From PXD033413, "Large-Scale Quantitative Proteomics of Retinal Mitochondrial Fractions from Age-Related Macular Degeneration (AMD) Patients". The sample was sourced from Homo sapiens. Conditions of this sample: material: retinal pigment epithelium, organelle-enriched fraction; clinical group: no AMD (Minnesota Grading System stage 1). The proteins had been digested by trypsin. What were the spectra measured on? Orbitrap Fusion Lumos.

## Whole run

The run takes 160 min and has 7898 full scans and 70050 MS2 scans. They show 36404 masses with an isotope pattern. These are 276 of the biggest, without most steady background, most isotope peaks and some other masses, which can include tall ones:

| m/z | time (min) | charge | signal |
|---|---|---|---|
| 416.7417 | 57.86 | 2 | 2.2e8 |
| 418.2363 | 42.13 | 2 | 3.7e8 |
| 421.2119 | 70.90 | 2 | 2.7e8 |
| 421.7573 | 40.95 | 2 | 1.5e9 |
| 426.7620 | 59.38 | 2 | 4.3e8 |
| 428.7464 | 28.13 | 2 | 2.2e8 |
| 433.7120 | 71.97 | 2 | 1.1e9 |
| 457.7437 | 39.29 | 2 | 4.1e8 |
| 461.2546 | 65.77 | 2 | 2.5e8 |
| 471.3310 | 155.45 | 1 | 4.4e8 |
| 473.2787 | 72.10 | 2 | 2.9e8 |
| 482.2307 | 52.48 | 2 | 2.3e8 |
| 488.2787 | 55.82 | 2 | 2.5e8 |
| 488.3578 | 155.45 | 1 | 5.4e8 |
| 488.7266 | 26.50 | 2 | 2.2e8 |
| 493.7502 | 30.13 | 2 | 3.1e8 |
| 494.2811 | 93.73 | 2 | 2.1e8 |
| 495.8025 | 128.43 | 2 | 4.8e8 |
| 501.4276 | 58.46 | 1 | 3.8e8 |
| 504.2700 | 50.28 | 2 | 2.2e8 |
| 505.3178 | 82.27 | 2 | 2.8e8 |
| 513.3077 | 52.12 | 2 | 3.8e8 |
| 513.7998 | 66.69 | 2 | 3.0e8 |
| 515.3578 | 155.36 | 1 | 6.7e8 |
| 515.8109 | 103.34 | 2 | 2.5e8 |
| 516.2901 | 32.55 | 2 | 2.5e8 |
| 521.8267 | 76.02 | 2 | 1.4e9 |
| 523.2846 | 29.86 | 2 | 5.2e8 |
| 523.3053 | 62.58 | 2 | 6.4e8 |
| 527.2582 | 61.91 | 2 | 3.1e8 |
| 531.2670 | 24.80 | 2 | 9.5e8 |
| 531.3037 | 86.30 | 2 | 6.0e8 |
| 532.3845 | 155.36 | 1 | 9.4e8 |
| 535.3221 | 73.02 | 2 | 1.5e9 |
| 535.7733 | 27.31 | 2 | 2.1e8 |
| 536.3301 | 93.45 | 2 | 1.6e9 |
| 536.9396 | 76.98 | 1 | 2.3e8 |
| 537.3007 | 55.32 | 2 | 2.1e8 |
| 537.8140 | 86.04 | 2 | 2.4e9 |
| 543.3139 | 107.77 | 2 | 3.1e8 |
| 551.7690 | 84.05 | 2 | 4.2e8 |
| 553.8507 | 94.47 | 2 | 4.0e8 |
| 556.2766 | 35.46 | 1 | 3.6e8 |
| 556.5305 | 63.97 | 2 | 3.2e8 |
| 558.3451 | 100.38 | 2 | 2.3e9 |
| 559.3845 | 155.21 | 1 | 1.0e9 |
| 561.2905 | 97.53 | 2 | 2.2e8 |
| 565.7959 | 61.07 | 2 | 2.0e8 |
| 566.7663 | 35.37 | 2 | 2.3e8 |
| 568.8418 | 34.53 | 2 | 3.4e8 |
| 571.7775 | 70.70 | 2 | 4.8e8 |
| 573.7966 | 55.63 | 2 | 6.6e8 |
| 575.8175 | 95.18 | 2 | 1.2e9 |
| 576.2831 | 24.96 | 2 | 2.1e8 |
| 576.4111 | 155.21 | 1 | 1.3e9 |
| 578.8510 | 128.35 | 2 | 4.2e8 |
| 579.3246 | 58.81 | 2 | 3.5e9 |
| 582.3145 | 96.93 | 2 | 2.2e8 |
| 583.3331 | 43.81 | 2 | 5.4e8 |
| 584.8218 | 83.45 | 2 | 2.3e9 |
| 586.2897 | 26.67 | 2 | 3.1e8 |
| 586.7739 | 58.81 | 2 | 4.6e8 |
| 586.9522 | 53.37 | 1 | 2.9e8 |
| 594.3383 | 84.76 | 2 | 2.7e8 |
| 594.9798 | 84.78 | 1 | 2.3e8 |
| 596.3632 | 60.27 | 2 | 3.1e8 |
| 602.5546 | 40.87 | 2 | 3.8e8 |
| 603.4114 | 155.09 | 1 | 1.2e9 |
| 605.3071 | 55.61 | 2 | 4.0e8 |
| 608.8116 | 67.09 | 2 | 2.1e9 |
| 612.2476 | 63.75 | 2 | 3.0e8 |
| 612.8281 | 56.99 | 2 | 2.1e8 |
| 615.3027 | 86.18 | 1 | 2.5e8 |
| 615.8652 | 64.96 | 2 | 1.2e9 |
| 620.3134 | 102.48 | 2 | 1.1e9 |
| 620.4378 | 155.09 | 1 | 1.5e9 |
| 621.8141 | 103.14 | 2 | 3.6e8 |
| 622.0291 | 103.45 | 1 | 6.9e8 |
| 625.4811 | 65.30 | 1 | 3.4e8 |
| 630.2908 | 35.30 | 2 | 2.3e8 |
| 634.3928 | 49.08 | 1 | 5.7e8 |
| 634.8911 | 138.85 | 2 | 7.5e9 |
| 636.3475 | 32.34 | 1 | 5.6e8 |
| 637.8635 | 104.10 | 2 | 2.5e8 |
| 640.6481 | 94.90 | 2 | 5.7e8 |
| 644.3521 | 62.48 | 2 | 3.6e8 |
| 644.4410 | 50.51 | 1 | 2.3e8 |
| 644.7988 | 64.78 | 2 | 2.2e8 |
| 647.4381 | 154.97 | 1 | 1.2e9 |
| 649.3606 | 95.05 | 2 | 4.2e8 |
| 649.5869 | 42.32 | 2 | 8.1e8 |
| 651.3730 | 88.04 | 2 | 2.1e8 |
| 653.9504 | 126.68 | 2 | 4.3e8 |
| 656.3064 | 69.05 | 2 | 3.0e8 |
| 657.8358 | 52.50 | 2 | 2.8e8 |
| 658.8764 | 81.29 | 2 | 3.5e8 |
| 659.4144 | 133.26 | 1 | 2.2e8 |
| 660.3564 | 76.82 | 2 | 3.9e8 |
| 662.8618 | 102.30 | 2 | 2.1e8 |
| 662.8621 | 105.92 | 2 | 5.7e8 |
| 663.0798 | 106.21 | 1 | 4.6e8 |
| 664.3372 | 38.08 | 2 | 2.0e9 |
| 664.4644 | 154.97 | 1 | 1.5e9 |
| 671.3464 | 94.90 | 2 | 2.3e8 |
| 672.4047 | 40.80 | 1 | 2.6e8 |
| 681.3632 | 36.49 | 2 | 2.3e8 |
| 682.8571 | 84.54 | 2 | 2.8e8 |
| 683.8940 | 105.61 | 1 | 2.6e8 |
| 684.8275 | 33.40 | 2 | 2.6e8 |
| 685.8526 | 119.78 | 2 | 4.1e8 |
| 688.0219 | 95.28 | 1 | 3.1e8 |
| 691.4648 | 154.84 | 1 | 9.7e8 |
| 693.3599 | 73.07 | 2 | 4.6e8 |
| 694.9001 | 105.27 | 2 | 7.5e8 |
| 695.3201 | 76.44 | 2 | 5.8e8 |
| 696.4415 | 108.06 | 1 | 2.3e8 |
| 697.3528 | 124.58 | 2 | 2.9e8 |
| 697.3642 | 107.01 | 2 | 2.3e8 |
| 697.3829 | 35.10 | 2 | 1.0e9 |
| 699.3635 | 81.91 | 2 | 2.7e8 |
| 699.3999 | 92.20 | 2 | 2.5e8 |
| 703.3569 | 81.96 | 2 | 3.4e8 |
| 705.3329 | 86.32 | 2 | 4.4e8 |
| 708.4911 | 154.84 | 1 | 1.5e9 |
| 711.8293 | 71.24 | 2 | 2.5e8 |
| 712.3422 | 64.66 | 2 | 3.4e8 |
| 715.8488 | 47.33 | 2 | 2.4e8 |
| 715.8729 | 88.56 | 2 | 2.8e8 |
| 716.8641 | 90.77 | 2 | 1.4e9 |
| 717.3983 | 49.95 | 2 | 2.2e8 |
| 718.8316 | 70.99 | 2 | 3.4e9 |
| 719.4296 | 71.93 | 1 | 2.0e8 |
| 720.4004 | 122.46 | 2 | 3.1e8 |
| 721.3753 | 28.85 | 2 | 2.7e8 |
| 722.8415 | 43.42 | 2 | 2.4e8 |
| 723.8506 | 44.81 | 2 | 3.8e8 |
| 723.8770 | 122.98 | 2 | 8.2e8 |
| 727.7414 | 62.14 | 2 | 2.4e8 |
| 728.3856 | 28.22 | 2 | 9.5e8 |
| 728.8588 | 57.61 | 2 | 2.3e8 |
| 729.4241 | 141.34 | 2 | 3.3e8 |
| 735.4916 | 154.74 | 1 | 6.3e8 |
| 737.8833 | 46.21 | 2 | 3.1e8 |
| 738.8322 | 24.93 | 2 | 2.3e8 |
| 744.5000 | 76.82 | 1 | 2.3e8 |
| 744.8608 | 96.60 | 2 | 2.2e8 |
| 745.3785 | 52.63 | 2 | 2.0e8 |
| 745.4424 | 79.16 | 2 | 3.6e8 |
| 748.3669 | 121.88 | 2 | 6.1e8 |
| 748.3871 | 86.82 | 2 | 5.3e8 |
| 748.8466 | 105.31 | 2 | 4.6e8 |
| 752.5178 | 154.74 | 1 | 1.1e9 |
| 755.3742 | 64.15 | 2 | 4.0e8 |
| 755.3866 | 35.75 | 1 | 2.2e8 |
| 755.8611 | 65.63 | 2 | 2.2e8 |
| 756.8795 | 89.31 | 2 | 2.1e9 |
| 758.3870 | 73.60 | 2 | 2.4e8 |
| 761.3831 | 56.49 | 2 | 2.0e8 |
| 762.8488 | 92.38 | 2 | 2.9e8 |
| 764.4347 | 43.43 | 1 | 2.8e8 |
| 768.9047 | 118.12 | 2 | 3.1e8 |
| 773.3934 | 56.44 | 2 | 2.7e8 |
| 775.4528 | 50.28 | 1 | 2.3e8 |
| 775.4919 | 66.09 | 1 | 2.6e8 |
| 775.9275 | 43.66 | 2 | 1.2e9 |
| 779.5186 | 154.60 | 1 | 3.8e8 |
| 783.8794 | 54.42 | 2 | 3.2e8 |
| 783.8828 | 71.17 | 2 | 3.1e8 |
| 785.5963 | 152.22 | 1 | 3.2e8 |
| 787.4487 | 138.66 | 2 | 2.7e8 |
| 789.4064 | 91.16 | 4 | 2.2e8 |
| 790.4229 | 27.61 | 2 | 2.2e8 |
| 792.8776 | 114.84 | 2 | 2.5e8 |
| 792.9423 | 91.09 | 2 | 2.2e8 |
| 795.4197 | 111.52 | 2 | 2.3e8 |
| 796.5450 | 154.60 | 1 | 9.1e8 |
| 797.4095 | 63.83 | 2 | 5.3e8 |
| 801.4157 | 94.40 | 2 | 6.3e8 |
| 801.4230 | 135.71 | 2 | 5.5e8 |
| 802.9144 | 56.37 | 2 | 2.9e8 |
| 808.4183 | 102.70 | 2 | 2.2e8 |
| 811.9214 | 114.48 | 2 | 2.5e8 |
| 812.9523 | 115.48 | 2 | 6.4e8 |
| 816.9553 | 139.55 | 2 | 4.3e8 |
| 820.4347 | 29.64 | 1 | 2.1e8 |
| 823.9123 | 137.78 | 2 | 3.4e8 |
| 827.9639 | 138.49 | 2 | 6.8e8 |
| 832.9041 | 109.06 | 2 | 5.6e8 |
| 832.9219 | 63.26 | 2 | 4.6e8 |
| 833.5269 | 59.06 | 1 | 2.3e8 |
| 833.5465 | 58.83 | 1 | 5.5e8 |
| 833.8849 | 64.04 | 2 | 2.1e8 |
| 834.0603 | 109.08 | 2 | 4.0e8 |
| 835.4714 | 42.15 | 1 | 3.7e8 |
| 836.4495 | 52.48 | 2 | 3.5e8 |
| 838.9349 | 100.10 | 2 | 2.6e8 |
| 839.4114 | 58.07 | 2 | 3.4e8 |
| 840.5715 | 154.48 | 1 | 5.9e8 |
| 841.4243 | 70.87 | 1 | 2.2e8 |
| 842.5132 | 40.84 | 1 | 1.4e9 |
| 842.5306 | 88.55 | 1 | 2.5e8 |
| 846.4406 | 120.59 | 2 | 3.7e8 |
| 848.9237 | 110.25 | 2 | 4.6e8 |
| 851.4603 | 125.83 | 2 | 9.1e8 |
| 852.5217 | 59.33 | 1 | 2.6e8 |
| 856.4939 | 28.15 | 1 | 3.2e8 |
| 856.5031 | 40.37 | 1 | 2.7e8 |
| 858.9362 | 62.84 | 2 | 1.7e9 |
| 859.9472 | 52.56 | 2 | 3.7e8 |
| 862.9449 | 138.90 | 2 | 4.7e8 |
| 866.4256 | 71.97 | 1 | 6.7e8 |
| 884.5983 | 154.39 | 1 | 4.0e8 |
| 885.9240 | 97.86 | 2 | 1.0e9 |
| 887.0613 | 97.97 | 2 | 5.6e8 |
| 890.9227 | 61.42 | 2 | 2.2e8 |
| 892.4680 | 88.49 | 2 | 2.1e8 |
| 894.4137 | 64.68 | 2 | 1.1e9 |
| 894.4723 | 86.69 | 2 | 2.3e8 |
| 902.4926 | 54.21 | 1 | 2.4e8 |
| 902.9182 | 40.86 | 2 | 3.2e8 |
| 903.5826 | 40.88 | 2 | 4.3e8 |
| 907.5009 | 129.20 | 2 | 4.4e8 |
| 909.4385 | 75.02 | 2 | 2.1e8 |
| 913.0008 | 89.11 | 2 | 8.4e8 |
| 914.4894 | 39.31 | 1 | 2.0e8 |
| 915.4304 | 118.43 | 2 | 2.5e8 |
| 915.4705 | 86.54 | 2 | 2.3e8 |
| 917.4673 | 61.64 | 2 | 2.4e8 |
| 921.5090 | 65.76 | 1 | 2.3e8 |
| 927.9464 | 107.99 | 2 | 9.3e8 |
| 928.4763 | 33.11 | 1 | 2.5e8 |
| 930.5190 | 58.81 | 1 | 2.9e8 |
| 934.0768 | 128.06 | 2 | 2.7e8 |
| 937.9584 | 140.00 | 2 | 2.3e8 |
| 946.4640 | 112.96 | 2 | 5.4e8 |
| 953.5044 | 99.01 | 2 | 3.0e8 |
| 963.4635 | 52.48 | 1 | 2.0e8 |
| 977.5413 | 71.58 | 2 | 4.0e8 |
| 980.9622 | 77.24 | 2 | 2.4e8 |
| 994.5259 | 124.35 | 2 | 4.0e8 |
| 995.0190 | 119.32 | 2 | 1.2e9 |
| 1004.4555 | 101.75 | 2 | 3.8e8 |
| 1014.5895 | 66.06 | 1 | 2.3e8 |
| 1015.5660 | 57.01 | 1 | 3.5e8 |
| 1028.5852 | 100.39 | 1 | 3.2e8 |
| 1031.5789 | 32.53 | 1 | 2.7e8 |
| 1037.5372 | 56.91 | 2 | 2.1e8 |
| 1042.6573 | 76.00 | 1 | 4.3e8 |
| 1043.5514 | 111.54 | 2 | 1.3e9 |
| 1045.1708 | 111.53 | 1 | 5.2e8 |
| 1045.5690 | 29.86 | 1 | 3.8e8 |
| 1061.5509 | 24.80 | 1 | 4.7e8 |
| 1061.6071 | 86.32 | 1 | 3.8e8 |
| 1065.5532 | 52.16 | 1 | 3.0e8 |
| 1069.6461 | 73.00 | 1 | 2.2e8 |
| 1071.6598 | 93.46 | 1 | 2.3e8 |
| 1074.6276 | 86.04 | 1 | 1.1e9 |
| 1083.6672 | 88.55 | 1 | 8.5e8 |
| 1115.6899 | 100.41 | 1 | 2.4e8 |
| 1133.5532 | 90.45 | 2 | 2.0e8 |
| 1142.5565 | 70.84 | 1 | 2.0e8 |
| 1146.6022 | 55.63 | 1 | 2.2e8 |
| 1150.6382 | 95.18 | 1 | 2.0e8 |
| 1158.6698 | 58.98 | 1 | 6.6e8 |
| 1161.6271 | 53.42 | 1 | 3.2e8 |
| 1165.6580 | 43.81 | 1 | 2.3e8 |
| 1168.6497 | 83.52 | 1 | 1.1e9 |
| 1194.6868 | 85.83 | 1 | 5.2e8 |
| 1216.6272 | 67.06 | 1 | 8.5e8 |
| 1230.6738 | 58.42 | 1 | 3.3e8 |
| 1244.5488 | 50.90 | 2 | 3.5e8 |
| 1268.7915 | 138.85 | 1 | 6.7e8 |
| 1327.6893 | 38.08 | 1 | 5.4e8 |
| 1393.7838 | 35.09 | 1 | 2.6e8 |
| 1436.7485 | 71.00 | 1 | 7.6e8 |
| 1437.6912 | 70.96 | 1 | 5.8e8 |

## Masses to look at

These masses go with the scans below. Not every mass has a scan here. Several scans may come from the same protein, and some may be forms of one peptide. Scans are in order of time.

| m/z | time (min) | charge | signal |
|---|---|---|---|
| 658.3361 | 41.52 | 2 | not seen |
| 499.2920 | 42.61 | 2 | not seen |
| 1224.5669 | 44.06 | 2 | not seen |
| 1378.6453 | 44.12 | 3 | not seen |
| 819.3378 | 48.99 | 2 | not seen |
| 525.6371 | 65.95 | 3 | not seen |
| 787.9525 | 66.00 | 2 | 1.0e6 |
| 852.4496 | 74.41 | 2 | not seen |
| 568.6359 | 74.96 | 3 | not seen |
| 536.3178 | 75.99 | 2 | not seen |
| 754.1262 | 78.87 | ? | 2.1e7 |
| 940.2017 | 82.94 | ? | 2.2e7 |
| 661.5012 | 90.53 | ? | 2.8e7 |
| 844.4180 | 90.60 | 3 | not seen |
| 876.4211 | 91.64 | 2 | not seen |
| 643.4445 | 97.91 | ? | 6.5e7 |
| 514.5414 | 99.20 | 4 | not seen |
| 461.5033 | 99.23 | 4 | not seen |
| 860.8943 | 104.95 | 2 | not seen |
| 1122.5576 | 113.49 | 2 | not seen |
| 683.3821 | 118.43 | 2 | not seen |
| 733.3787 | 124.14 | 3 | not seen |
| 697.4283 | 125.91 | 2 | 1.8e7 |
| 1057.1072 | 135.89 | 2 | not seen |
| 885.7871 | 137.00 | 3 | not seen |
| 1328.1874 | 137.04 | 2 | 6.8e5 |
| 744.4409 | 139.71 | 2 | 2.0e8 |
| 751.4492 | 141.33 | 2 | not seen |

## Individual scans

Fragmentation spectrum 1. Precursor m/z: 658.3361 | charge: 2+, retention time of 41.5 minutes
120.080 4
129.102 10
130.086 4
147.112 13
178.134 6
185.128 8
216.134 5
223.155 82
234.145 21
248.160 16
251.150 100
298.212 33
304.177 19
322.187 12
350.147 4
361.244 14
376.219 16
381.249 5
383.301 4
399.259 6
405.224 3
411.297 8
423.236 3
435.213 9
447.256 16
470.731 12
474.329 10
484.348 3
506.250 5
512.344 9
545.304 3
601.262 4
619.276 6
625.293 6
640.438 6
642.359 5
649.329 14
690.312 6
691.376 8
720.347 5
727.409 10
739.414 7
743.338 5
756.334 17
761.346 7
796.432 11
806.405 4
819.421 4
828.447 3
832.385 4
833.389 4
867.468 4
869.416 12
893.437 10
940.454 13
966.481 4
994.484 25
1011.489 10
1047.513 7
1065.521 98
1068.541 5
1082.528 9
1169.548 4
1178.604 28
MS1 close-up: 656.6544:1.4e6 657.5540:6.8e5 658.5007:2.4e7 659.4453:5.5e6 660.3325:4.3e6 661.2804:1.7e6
Annotated peaks: 251.150 -> b2, 1065.521 -> y11, 223.155 -> a2, 1178.604 -> y12, 994.484 -> y10, 234.145 -> y2, 304.177 -> b3-18, 756.334 -> b7, 376.219 -> y4, 447.256 -> y5, 649.329 -> prec-18^2, 940.454 -> b9, 147.112 -> y1, 869.416 -> b8, 322.187 -> b3, 470.731 -> b9^2, 1011.489 -> b10, 893.437 -> y9, 129.102 -> y1-18, 435.213 -> b8^2, 1082.528 -> b11, 185.128 -> int LA, 691.376 -> y7, 1047.513 -> y11-18, 625.293 -> b6, 216.134 -> y2-18, 506.250 -> b10^2, 806.405 -> y8, 130.086 -> y1-17, 1169.548 -> b12, 405.224 -> b4-18, 423.236 -> b4
Match: HLATSDMLAAASK
Probability correct: 99%
Other possibilities: -

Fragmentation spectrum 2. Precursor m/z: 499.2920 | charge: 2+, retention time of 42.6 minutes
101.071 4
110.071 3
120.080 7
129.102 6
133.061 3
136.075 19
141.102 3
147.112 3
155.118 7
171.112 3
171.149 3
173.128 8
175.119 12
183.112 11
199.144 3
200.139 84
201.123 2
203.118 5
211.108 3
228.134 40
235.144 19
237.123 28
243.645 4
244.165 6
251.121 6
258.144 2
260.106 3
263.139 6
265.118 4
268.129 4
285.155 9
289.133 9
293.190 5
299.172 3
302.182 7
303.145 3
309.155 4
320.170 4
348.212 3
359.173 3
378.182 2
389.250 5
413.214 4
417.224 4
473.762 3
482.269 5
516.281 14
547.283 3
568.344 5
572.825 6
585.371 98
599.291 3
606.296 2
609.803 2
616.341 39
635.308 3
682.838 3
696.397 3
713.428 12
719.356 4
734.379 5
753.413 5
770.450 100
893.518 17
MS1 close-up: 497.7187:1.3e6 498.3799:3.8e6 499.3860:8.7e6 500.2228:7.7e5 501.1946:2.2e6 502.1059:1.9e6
Annotated peaks: 770.450 -> y7, 585.371 -> y5, 200.139 -> a2, 228.134 -> b2, 713.428 -> y6, 175.119 -> y1, 183.112 -> int VT-18, 285.155 -> b3, 173.128 -> int VT-28, 389.250 -> y3, 293.190 -> y5^2, 568.344 -> y5-17, 101.071 -> immonium Q, 268.129 -> b3-17, 413.214 -> b4, 299.172 -> int LGQ, 211.108 -> b2-17, 348.212 -> y6-18^2, 696.397 -> y6-17, 171.112 -> int LG, 201.123 -> int VT
Match: NLGQPVTLR
Probability correct: 99%
Other possibilities: -

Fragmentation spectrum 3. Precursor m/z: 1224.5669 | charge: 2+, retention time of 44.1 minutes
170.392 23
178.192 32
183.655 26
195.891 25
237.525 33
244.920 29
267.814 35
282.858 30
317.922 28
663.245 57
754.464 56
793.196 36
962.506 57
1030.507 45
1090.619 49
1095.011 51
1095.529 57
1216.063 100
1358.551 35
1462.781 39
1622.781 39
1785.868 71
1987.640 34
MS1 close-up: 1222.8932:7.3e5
Annotated peaks: 1216.063 -> prec-17^2, 1785.868 -> y15, 663.245 -> b6, 754.464 -> y7, 1095.011 -> y18^2, 1090.619 -> y10, 1030.507 -> y17^2, 1462.781 -> y13, 1358.551 -> b11
Match: SGDEHHYC(+57.02)C(+57.02)IVQHAGLAQPLR
Probability correct: 90%
Other possibilities: -

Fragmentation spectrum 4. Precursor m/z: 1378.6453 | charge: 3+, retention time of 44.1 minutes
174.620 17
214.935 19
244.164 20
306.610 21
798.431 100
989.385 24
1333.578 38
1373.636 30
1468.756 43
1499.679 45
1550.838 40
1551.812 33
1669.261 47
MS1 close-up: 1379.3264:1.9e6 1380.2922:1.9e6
Annotated peaks: 798.431 -> y7, 1468.756 -> y15, 1333.578 -> b22^2, 244.164 -> y2
Match: YEVSKSENENQEQIEESKEQQEPSSGGSVVPTVQEPK
Probability correct: 60%
Other possibilities: -

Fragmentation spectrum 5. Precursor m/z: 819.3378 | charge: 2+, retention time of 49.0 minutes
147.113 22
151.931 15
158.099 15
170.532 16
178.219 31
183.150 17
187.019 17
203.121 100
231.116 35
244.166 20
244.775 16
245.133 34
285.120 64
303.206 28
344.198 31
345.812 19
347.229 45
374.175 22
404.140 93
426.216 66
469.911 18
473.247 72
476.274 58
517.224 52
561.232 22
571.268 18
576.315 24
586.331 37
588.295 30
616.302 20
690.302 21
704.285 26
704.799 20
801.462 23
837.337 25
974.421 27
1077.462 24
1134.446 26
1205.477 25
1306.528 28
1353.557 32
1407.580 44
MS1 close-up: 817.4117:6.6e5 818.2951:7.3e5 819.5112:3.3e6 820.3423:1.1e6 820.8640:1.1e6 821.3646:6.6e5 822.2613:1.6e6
Annotated peaks: 203.121 -> a2, 285.120 -> y2, 1407.580 -> y11, 231.116 -> b2, 1353.557 -> b11, 1306.528 -> y10, 1134.446 -> y8, 704.285 -> y11^2, 837.337 -> y6, 1205.477 -> y9, 1077.462 -> b9, 561.232 -> y4
Match: MVTTAC(+57.02)HEFFEHE
Probability correct: 99%
Other possibilities: -

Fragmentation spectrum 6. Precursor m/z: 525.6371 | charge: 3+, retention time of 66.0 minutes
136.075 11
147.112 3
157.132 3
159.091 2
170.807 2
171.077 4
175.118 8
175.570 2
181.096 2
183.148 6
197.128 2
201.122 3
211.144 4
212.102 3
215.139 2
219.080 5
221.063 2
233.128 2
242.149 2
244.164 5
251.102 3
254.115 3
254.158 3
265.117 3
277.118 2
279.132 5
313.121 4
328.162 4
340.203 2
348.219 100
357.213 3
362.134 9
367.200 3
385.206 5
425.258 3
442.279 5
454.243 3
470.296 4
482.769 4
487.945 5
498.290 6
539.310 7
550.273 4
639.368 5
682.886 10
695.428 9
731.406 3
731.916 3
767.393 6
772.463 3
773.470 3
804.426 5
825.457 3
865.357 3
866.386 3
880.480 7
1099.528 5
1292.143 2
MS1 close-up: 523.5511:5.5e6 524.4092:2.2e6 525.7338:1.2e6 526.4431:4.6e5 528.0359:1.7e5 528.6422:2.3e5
Annotated peaks: 348.219 -> y6^2, 682.886 -> y13^2, 695.428 -> y6, 175.118 -> y1, 539.310 -> y10^2, 880.480 -> b9, 183.148 -> a2, 498.290 -> b5, 442.279 -> y4, 639.368 -> y12^2, 385.206 -> b4, 487.945 -> y14^3, 482.769 -> y9^2, 470.296 -> a5, 211.144 -> b2, 731.406 -> y14^2, 357.213 -> a4, 254.158 -> int PR, 201.122 -> int SL, 367.200 -> b4-18
Match: LPSSLLGPDPRPGLR
Probability correct: 99%
Other possibilities: -

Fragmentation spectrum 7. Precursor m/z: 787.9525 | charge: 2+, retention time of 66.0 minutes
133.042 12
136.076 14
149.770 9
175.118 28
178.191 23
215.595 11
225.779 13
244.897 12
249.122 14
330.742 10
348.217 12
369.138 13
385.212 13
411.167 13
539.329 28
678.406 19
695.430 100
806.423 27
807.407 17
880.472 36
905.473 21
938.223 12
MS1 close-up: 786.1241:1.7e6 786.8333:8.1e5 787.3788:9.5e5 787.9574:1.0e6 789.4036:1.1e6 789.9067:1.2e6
Same neutral mass as scan 6, at another charge and at about the same time. Shared peaks include that scan's b4, b9, y1 and y6.
Annotated peaks: 695.430 -> y6, 880.472 -> b9, 175.118 -> y1, 678.406 -> y6-17, 385.212 -> b4
Match: LPSSLLGPDPRPGLR
Probability correct: 60%
Other possibilities: -

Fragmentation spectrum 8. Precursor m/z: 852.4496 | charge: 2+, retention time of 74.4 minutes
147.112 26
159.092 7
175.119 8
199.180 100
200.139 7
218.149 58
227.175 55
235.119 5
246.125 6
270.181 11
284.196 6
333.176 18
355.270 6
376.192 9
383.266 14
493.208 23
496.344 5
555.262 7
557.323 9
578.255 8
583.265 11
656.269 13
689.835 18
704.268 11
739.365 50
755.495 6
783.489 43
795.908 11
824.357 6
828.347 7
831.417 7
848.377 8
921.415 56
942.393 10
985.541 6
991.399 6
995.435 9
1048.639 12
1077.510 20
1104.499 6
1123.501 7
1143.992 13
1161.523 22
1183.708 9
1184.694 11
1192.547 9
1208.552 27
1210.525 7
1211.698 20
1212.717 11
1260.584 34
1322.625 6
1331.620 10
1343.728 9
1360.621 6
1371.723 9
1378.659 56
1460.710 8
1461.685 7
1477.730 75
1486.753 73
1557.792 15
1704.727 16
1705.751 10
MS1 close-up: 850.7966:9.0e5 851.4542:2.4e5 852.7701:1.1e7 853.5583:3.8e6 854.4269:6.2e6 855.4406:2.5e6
Annotated peaks: 199.180 -> a2, 1477.730 -> y13, 1486.753 -> b13, 218.149 -> y2, 921.415 -> y8, 1378.659 -> y12, 227.175 -> b2, 739.365 -> y13^2, 783.489 -> b7, 1208.552 -> y10, 147.112 -> y1, 493.208 -> y4, 1077.510 -> y9, 1211.698 -> b11, 333.176 -> y3, 689.835 -> y12^2, 1557.792 -> b14, 383.266 -> b4, 656.269 -> y5, 1048.639 -> b10, 704.268 -> int PPAYC(+57.02)D, 270.181 -> int IVG, 795.908 -> y14^2, 1343.728 -> a12, 1183.708 -> a11, 1371.723 -> b12, 1460.710 -> y13-17, 200.139 -> y2-18, 824.357 -> y7, 755.495 -> a7, 355.270 -> a4, 496.344 -> b5
Match: LIVGLMRPPAYC(+57.02)DAK
Probability correct: 99%
Other possibilities: -

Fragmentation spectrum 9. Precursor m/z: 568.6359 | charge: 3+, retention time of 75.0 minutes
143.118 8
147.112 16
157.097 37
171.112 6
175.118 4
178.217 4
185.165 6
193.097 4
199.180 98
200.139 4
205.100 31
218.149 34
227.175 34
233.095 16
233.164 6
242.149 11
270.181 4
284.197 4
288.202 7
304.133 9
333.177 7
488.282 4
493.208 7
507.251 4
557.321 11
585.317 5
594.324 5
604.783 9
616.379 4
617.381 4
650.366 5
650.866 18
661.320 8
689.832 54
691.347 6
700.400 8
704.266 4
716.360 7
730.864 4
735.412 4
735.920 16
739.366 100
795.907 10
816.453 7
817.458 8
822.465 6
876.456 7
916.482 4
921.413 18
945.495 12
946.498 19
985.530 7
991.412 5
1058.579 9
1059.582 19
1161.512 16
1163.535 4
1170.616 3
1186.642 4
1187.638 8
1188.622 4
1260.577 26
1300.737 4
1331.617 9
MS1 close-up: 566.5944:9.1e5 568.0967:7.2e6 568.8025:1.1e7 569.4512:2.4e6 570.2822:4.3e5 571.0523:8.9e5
Same neutral mass as scan 8, in a different charge state. Shared peaks include that scan's y1, y2, y3, y4, y8, y12^2, y13^2 and y14^2.
Annotated peaks: 739.366 -> y13^2, 199.180 -> a2, 689.832 -> y12^2, 157.097 -> int VG, 218.149 -> y2, 227.175 -> b2, 921.413 -> y8, 147.112 -> y1, 795.907 -> y14^2, 604.783 -> y10^2, 143.118 -> int GL-28, 661.320 -> y11^2, 333.177 -> y3, 493.208 -> y4, 171.112 -> int GL, 200.139 -> y2-18, 704.266 -> int PPAYC(+57.02)D, 270.181 -> int IVG
Match: LIVGLMRPPAYC(+57.02)DAK
Probability correct: 99%
Other possibilities: -
Likely co-fragmented peptide: TMAVLQIEAEKAELR (3+), giving 175.118 -> y1, 233.095 -> b2, 288.202 -> y2, 304.133 -> b3, 488.282 -> y4, 616.379 -> y5, 816.453 -> y7, 945.495 -> y8, 1058.579 -> y9, 1186.642 -> y10

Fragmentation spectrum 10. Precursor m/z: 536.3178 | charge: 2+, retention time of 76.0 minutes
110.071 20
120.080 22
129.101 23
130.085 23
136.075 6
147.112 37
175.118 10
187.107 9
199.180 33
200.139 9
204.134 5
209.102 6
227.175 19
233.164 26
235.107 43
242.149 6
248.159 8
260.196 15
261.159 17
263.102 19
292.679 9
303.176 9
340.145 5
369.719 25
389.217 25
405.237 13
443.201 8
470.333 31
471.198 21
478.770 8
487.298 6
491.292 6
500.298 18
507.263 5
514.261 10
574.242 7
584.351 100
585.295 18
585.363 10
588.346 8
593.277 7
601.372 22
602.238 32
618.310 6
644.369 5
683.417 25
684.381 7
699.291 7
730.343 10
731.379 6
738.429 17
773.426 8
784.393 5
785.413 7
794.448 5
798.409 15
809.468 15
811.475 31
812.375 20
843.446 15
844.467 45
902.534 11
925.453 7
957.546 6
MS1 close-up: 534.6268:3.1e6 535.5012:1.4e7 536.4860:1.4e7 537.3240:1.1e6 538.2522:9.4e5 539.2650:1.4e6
Annotated peaks: 584.351 -> y6, 811.475 -> y8, 233.164 -> a2, 389.217 -> b3, 683.417 -> y7, 120.080 -> immonium F, 261.159 -> b2, 175.118 -> y1, 292.679 -> y6^2, 487.298 -> y5, 794.448 -> y8-17
Match: FLQVPGAALR
Probability correct: 99%
Other possibilities: -
Likely co-fragmented peptide: DFAHMPLLK (2+), giving 147.112 -> y1, 260.196 -> y2, 263.102 -> b2, 470.333 -> y4, 471.198 -> b4, 601.372 -> y5, 602.238 -> b5, 699.291 -> b6, 738.429 -> y6, 809.468 -> y7, 812.375 -> b7, 925.453 -> b8

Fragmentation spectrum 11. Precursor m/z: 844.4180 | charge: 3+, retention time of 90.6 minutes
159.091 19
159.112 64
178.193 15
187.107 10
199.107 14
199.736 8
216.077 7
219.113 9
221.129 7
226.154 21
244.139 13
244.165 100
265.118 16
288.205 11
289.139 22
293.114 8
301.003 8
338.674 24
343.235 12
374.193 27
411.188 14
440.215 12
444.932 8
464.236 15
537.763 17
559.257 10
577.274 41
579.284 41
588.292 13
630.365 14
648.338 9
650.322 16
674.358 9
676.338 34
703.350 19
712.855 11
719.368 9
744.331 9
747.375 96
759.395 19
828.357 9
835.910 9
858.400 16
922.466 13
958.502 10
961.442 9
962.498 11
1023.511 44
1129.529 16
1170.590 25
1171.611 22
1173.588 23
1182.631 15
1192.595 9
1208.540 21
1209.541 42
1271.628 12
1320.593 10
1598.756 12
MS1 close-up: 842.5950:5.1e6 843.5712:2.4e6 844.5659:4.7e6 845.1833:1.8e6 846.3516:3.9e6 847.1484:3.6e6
Annotated peaks: 244.165 -> y2, 159.112 -> a2, 1023.511 -> y8, 579.284 -> int PSASHV, 577.274 -> y9-17^2, 1170.590 -> y9, 226.154 -> y2-18, 759.395 -> y6, 159.091 -> immonium W, 630.365 -> y5, 922.466 -> y7, 1271.628 -> y10, 440.215 -> int PPSAS, 1598.756 -> y13, 343.235 -> y3, 187.107 -> b2
Match: SVPPSASHVAPTETFTYEWTVPK
Probability correct: 90%
Other possibilities: -

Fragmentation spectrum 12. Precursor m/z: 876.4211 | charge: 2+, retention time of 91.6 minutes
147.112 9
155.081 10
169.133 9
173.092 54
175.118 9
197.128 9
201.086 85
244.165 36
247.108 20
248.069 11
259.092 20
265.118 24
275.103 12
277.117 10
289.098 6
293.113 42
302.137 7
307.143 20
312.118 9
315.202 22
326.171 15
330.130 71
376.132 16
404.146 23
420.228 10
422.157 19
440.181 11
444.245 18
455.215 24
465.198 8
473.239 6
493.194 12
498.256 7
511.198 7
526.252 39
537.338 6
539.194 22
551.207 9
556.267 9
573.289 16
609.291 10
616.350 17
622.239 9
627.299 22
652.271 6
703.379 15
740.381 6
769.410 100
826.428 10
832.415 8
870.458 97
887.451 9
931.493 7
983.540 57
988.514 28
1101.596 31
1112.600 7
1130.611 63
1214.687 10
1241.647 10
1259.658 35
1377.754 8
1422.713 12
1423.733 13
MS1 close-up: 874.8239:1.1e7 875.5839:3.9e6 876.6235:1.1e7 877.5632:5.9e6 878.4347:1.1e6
Annotated peaks: 769.410 -> y7, 870.458 -> y8, 201.086 -> b2, 330.130 -> b3, 1130.611 -> y10, 983.540 -> y9, 173.092 -> a2, 293.113 -> int EY, 526.252 -> int PVEEA, 244.165 -> y2, 1259.658 -> y11, 455.215 -> int PVEE, 265.118 -> int EY-28, 404.146 -> int EEY-18, 315.202 -> y3, 259.092 -> int EE, 422.157 -> int EEY, 444.245 -> y4, 573.289 -> y5, 326.171 -> int PVE, 275.103 -> int EY-18, 493.194 -> b4, 1422.713 -> y12, 440.181 -> int YEF, 277.117 -> int EF, 1241.647 -> y11-18, 556.267 -> y5-17, 622.239 -> b5, 197.128 -> int PV, 147.112 -> y1, 312.118 -> b3-18, 169.133 -> int PV-28, 465.198 -> a4, 302.137 -> a3, 1112.600 -> y10-18
Match: AEEYEFLTPVEEAPK
Probability correct: 99%
Other possibilities: -

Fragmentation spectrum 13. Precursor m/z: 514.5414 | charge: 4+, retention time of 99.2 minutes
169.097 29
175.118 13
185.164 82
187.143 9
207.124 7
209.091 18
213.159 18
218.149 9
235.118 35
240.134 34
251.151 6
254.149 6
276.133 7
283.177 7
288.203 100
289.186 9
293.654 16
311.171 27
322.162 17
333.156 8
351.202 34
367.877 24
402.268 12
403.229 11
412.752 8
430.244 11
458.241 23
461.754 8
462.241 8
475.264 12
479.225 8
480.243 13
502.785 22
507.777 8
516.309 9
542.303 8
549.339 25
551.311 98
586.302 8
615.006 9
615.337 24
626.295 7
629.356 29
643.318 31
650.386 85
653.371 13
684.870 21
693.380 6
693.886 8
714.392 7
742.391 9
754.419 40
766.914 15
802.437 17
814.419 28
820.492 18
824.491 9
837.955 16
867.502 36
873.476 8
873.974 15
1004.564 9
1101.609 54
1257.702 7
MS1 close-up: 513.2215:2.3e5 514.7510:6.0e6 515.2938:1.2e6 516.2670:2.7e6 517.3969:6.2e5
Annotated peaks: 288.203 -> y2, 551.311 -> y9^2, 185.164 -> a2, 1101.609 -> y9, 754.419 -> y6, 867.502 -> y7, 235.118 -> int PH, 240.134 -> int PAA, 169.097 -> int PA, 629.356 -> y11^2, 311.171 -> int PAAA, 367.877 -> y9^3, 458.241 -> int PAAAF, 502.785 -> y8^2, 684.870 -> y12-17^2, 213.159 -> b2, 802.437 -> y14^2, 837.955 -> y15^2, 873.974 -> y16^2 iso1, 766.914 -> y13^2, 175.118 -> y1, 653.371 -> y5, 403.229 -> y3, 615.006 -> y17^3, 516.309 -> y4, 1004.564 -> y8, 542.303 -> y9-18^2, 693.886 -> y12^2 iso1, 873.476 -> y16^2, 333.156 -> int FQG, 1257.702 -> y11, 276.133 -> int FQ, 207.124 -> int PH-28, 693.380 -> y12^2, 254.149 -> int GVP, 251.151 -> int HL
Match: VIPAAAFQGVPHLTHLDLR
Probability correct: 99%
Other possibilities: -

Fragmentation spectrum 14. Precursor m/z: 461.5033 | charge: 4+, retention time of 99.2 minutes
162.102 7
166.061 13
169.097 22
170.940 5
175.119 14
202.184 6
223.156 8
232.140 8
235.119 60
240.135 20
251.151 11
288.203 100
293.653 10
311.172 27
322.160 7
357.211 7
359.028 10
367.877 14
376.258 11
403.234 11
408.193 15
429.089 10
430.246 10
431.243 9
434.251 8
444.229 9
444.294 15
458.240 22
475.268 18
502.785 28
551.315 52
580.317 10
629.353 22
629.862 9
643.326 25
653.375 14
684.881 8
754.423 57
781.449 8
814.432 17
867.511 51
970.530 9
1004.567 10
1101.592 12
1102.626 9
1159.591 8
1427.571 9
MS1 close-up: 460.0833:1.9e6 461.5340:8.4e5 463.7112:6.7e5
Against scan 13, this peptide measures about 212.15 Da lighter. Shared peaks include scan 13's y5, y6, y7, y8, y8^2, y9^2, y9^3 and y11^2.
Annotated peaks: 288.203 -> y2, 235.119 -> int PH, 754.423 -> y6, 551.315 -> y9^2, 867.511 -> y7, 502.785 -> y8^2, 311.172 -> b4, 643.326 -> b7, 458.240 -> b5, 169.097 -> b2, 629.353 -> y11^2, 240.135 -> b3, 175.119 -> y1, 653.375 -> y5, 367.877 -> y9^3, 403.234 -> y3, 251.151 -> int HL, 430.246 -> a5, 1004.567 -> y8, 684.881 -> y12-17^2, 434.251 -> y7^2, 223.156 -> int HL-28
Match: PAAAFQGVPHLTHLDLR
Probability correct: 99%
Other possibilities: -

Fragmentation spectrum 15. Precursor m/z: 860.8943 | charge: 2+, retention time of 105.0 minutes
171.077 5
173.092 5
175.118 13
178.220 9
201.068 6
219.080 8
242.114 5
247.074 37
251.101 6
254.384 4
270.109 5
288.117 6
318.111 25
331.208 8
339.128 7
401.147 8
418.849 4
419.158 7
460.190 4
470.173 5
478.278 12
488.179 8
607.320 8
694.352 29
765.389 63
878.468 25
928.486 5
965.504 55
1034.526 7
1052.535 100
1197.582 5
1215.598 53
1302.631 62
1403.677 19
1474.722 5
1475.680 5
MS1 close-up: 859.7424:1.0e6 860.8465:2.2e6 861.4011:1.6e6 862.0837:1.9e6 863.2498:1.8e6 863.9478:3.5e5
Annotated peaks: 1052.535 -> y10, 765.389 -> y7, 1302.631 -> y12, 965.504 -> y9, 1215.598 -> y11, 247.074 -> b2, 694.352 -> y6, 318.111 -> b3, 878.468 -> y8, 1403.677 -> y13, 175.118 -> y1, 478.278 -> y4, 607.320 -> y5, 488.179 -> b5-18, 331.208 -> y3, 401.147 -> b4-18, 219.080 -> a2, 1034.526 -> y10-18, 419.158 -> b4, 251.101 -> int SY, 288.117 -> int DAT, 270.109 -> int DAT-18, 1197.582 -> y11-18, 1474.722 -> y14, 173.092 -> int AT
Match: MDATSYSSIASEFGVR
Probability correct: 99%
Other possibilities: -

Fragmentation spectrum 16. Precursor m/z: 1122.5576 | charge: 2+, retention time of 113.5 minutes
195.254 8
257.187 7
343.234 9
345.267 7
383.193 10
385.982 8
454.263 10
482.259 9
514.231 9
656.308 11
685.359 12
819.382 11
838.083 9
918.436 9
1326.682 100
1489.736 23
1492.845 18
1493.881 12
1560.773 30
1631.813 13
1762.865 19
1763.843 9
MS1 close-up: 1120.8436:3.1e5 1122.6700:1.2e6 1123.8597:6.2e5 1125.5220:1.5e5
Annotated peaks: 1326.682 -> y13, 1560.773 -> y15, 1489.736 -> y14, 1762.865 -> y17, 1631.813 -> y16, 685.359 -> y7, 454.263 -> a5, 383.193 -> int PDGI, 514.231 -> int PDGIM, 918.436 -> b9, 482.259 -> b5
Match: VPDGIMAAYPATMLQPAASPSR
Probability correct: 90%
Other possibilities: -

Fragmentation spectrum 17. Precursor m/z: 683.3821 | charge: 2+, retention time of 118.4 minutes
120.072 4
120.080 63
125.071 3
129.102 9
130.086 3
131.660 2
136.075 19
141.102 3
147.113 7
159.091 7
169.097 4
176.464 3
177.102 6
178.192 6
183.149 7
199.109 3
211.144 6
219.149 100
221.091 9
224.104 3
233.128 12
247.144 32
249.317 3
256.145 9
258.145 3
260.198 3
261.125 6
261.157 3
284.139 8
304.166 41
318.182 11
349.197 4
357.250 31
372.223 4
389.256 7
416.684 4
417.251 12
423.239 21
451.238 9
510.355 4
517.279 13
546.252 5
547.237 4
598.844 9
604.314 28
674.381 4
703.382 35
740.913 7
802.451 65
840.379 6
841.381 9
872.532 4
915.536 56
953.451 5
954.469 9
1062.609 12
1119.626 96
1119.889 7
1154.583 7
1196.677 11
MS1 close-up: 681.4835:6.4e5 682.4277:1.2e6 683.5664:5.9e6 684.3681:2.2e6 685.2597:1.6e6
Annotated peaks: 219.149 -> a2, 1119.626 -> y10, 802.451 -> y7, 120.080 -> immonium F, 915.536 -> y8, 304.166 -> b3, 703.382 -> y6, 247.144 -> b2, 357.250 -> y3, 604.314 -> y5, 423.239 -> a4, 517.279 -> y4, 1062.609 -> y9, 417.251 -> int VGFI, 318.182 -> int GFI, 451.238 -> b4, 129.102 -> y1-18, 147.113 -> y1, 183.149 -> int PL-28, 211.144 -> int PL, 674.381 -> prec-18^2, 260.198 -> y2, 130.086 -> y1-17
Match: FVGFIVVSC(+57.02)PLK
Probability correct: 99%
Other possibilities: -

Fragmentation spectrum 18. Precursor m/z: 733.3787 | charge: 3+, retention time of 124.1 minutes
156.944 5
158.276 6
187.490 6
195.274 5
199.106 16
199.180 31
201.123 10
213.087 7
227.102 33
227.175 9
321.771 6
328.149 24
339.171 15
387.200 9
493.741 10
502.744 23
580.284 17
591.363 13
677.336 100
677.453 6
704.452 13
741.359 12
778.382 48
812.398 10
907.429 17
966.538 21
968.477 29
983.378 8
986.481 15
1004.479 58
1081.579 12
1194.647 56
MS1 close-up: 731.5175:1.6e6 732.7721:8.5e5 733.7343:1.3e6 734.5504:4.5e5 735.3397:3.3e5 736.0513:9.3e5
Annotated peaks: 677.336 -> y6, 1004.479 -> y9, 1194.647 -> b11, 778.382 -> y7, 227.102 -> int PE, 199.180 -> a2, 328.149 -> int PET, 502.744 -> y9^2, 966.538 -> b9, 907.429 -> y8, 580.284 -> y5, 199.106 -> int TP, 986.481 -> y18^2, 339.171 -> y6^2, 591.363 -> b6, 704.452 -> b7, 493.741 -> y9-18^2, 227.175 -> b2, 213.087 -> int DP
Match: LLGVAHLFDLDPETPANGYR
Probability correct: 90%
Other possibilities: -

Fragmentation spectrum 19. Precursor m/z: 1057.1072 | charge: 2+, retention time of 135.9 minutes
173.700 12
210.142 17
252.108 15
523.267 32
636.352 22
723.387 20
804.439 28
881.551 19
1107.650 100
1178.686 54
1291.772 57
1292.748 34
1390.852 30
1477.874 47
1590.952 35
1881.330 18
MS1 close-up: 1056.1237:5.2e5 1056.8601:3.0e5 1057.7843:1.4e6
Annotated peaks: 1107.650 -> y11, 1291.772 -> y13, 1178.686 -> y12, 1477.874 -> y15, 1590.952 -> y16, 523.267 -> b5, 1390.852 -> y14, 804.439 -> b8-18, 636.352 -> b6, 723.387 -> b7, 881.551 -> y9, 252.108 -> int HN
Match: LSHNALSVLAPEALAGLPALR
Probability correct: 90%
Other possibilities: -

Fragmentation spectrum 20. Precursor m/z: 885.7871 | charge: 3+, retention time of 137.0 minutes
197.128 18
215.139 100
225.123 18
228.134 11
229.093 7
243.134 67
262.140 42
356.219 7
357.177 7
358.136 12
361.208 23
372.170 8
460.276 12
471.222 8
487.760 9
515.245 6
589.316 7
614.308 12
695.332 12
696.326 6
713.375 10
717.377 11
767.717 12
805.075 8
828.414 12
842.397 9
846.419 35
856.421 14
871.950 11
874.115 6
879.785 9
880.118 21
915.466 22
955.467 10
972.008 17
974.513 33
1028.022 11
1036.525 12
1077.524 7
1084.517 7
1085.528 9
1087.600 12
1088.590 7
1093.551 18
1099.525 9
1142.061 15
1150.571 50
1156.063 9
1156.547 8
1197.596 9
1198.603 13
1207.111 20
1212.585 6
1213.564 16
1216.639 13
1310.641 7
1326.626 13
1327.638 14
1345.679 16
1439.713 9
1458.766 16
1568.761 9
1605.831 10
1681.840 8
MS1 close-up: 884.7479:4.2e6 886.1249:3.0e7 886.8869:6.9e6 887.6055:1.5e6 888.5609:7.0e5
Annotated peaks: 215.139 -> a2, 243.134 -> b2, 1150.571 -> y19^2, 262.140 -> y2, 846.419 -> y7, 974.513 -> y8, 361.208 -> y3, 915.466 -> y15^2, 880.118 -> prec-17^3, 1207.111 -> y20^2, 225.123 -> b2-18, 1093.551 -> y18^2, 972.008 -> y16^2, 1345.679 -> y11, 1458.766 -> y12, 1142.061 -> y19-17^2, 1198.603 -> y20-17^2, 1216.639 -> y10, 1087.600 -> y9, 358.136 -> int NNE, 1036.525 -> y17^2, 460.276 -> y4, 828.414 -> y7-18, 695.332 -> b6-18, 871.950 -> y14^2, 717.377 -> y6, 1028.022 -> y17-17^2, 228.134 -> int IN, 1605.831 -> y13, 879.785 -> prec-18^3, 1197.596 -> b10, 1439.713 -> b12, 487.760 -> y8^2, 1568.761 -> b13, 471.222 -> int INNE, 1681.840 -> b14, 805.075 -> y20^3, 356.219 -> b3, 229.093 -> int NN, 357.177 -> int NEL, 589.316 -> y5, 515.245 -> int KEQE
Match: ELINNELSHFLEEIKEQEVVDK
Probability correct: 99%
Other possibilities: -

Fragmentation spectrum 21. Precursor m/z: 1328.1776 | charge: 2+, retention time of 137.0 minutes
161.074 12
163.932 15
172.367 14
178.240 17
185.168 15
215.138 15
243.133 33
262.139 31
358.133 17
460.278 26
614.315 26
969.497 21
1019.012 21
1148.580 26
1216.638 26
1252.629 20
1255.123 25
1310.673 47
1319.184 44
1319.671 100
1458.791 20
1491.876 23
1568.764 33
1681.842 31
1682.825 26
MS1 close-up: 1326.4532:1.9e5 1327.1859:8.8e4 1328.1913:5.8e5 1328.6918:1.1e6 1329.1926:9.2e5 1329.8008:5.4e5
The same neutral mass as scan 20, at another charge and at about the same time. The peaks in common include that scan's b2, b13, b14, y2, y4 and y10.
Annotated peaks: 1319.671 -> prec-17^2, 1310.673 -> b11, 1319.184 -> prec-18^2, 1568.764 -> b13, 243.133 -> b2, 1681.842 -> b14, 262.139 -> y2, 1216.638 -> y10, 460.278 -> y4, 1255.123 -> b21^2, 358.133 -> int NNE, 215.138 -> a2
Match: ELINNELSHFLEEIKEQEVVDK
Probability correct: 90%
Other possibilities: -

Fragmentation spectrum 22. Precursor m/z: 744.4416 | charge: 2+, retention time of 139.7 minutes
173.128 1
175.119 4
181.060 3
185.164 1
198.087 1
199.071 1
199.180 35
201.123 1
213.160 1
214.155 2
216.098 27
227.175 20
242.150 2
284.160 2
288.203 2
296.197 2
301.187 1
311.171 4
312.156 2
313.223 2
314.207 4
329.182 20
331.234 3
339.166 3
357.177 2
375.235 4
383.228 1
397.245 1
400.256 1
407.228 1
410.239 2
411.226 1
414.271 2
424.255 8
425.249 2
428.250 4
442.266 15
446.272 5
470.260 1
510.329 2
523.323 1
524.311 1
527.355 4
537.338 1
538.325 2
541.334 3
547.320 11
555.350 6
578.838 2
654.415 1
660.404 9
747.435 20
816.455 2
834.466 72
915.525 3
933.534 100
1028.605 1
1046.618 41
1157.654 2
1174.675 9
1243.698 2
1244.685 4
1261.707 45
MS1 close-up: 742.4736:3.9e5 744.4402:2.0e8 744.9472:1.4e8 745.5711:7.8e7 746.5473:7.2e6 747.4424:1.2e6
Annotated peaks: 933.534 -> y9, 834.466 -> y8, 1261.707 -> y12, 1046.618 -> y10, 199.180 -> a2, 216.098 -> int SQ, 329.182 -> int ISQ, 747.435 -> y7, 227.175 -> b2, 442.266 -> b4, 547.320 -> y5, 1174.675 -> y11, 660.404 -> y6, 424.255 -> b4-18, 555.350 -> b5, 446.272 -> y4, 428.250 -> int SQIV, 314.207 -> b3, 527.355 -> a5, 175.119 -> y1, 375.235 -> y3, 1244.685 -> y12-17, 311.171 -> int ISQ-18, 915.525 -> y9-18, 578.838 -> y11-18^2, 414.271 -> a4, 214.155 -> int QI-28, 538.325 -> b5-17, 1243.698 -> y12-18, 296.197 -> b3-18, 1157.654 -> y11-17, 816.455 -> y8-18, 242.150 -> int QI, 288.203 -> y2, 201.123 -> int IS, 213.160 -> int IV, 537.338 -> b5-18, 185.164 -> int IV-28, 173.128 -> int IS-28, 198.087 -> int SQ-18, 1028.605 -> y10-18, 654.415 -> b6
Match: LISQIVSSITASLR
Probability correct: 99%
Other possibilities: -

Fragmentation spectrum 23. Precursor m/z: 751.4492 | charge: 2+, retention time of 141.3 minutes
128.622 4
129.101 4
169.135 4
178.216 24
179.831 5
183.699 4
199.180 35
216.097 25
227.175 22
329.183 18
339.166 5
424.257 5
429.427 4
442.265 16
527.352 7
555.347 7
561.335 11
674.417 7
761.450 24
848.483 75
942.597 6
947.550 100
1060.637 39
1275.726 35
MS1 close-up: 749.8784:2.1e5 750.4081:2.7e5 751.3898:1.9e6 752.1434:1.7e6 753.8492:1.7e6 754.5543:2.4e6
Relative to scan 22, the neutral mass is about 14.02 Da heavier. Shared peaks include scan 22's b2, b4 and b5. Shifted by that mass: that scan's y5 to 561.335, y6 to 674.417, y7 to 761.450, y8 to 848.483, y9 to 947.550.
Annotated peaks: 947.550 -> y9, 848.483 -> y8, 1060.637 -> y10, 199.180 -> a2, 1275.726 -> y12, 216.097 -> int SQ, 761.450 -> y7, 227.175 -> b2, 329.183 -> int ISQ, 442.265 -> b4, 561.335 -> y5, 527.352 -> a5, 555.347 -> b5, 674.417 -> y6, 424.257 -> b4-18
Match: LISQIVSSITASLR(+14.02)
Probability correct: 85%
Other possibilities: -

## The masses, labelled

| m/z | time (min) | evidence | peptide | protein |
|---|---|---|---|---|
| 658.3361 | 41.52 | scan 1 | HLATSDMLAAASK | ERMP1 |
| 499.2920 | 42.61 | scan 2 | NLGQPVTLR | LIPE |
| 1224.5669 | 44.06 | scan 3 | SGDEHHYC(+57.02)C(+57.02)IVQHAGLAQPLR | FCGRT |
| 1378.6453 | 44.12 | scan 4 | YEVSKSENENQEQIEESKEQQEPSSGGSVVPTVQEPK (uncertain) | TMX3, if the peptide is right |
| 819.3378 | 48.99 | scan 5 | MVTTAC(+57.02)HEFFEHE | S100B |
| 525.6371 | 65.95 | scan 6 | LPSSLLGPDPRPGLR | LEMD2 |
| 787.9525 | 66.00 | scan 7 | LPSSLLGPDPRPGLR (uncertain) | LEMD2, if the peptide is right |
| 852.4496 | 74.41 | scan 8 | LIVGLMRPPAYC(+57.02)DAK | ANXA6 |
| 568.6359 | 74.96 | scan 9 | LIVGLMRPPAYC(+57.02)DAK | ANXA6 |
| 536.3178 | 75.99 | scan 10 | FLQVPGAALR | CHADL |
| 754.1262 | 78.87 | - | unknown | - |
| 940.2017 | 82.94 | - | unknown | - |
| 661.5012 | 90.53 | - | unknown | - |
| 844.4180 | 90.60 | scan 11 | SVPPSASHVAPTETFTYEWTVPK | CP |
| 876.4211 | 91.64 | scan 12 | AEEYEFLTPVEEAPK | ARHGDIA |
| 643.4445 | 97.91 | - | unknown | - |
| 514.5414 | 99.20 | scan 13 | VIPAAAFQGVPHLTHLDLR | CHADL |
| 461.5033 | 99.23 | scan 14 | PAAAFQGVPHLTHLDLR | CHADL |
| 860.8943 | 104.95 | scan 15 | MDATSYSSIASEFGVR | TMX3 |
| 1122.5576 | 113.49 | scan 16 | VPDGIMAAYPATMLQPAASPSR | LIPE |
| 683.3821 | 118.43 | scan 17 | FVGFIVVSC(+57.02)PLK | ATP13A1 |
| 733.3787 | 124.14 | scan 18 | LLGVAHLFDLDPETPANGYR | LIPE |
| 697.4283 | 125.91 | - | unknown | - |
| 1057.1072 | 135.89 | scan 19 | LSHNALSVLAPEALAGLPALR | CHADL |
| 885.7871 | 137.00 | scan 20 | ELINNELSHFLEEIKEQEVVDK | S100B |
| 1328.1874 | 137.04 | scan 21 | ELINNELSHFLEEIKEQEVVDK | S100B |
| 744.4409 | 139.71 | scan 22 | LISQIVSSITASLR | TUBA1B (or a close relative) |
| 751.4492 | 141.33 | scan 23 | LISQIVSSITASLR(+14.02) | TUBA1B (or a close relative) |

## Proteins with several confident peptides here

- Scans 2, 16 and 18: 3 peptides of Hormone-sensitive lipase (LIPE, Q05469). These scans cover residues 355-374, 745-766 and 1009-1017 of its 1076 residues.
- Scans 5, 20 and 21: 2 peptides of Protein S100-B (S100B, P04271). These scans cover residues 35-56 and 80-92 of its 92 residues.
- Scans 10, 13, 14 and 19: 4 peptides of Chondroadherin-like protein (CHADL, Q6NUI6). These scans cover residues 76-94, 189-209 and 509-518 of its 762 residues.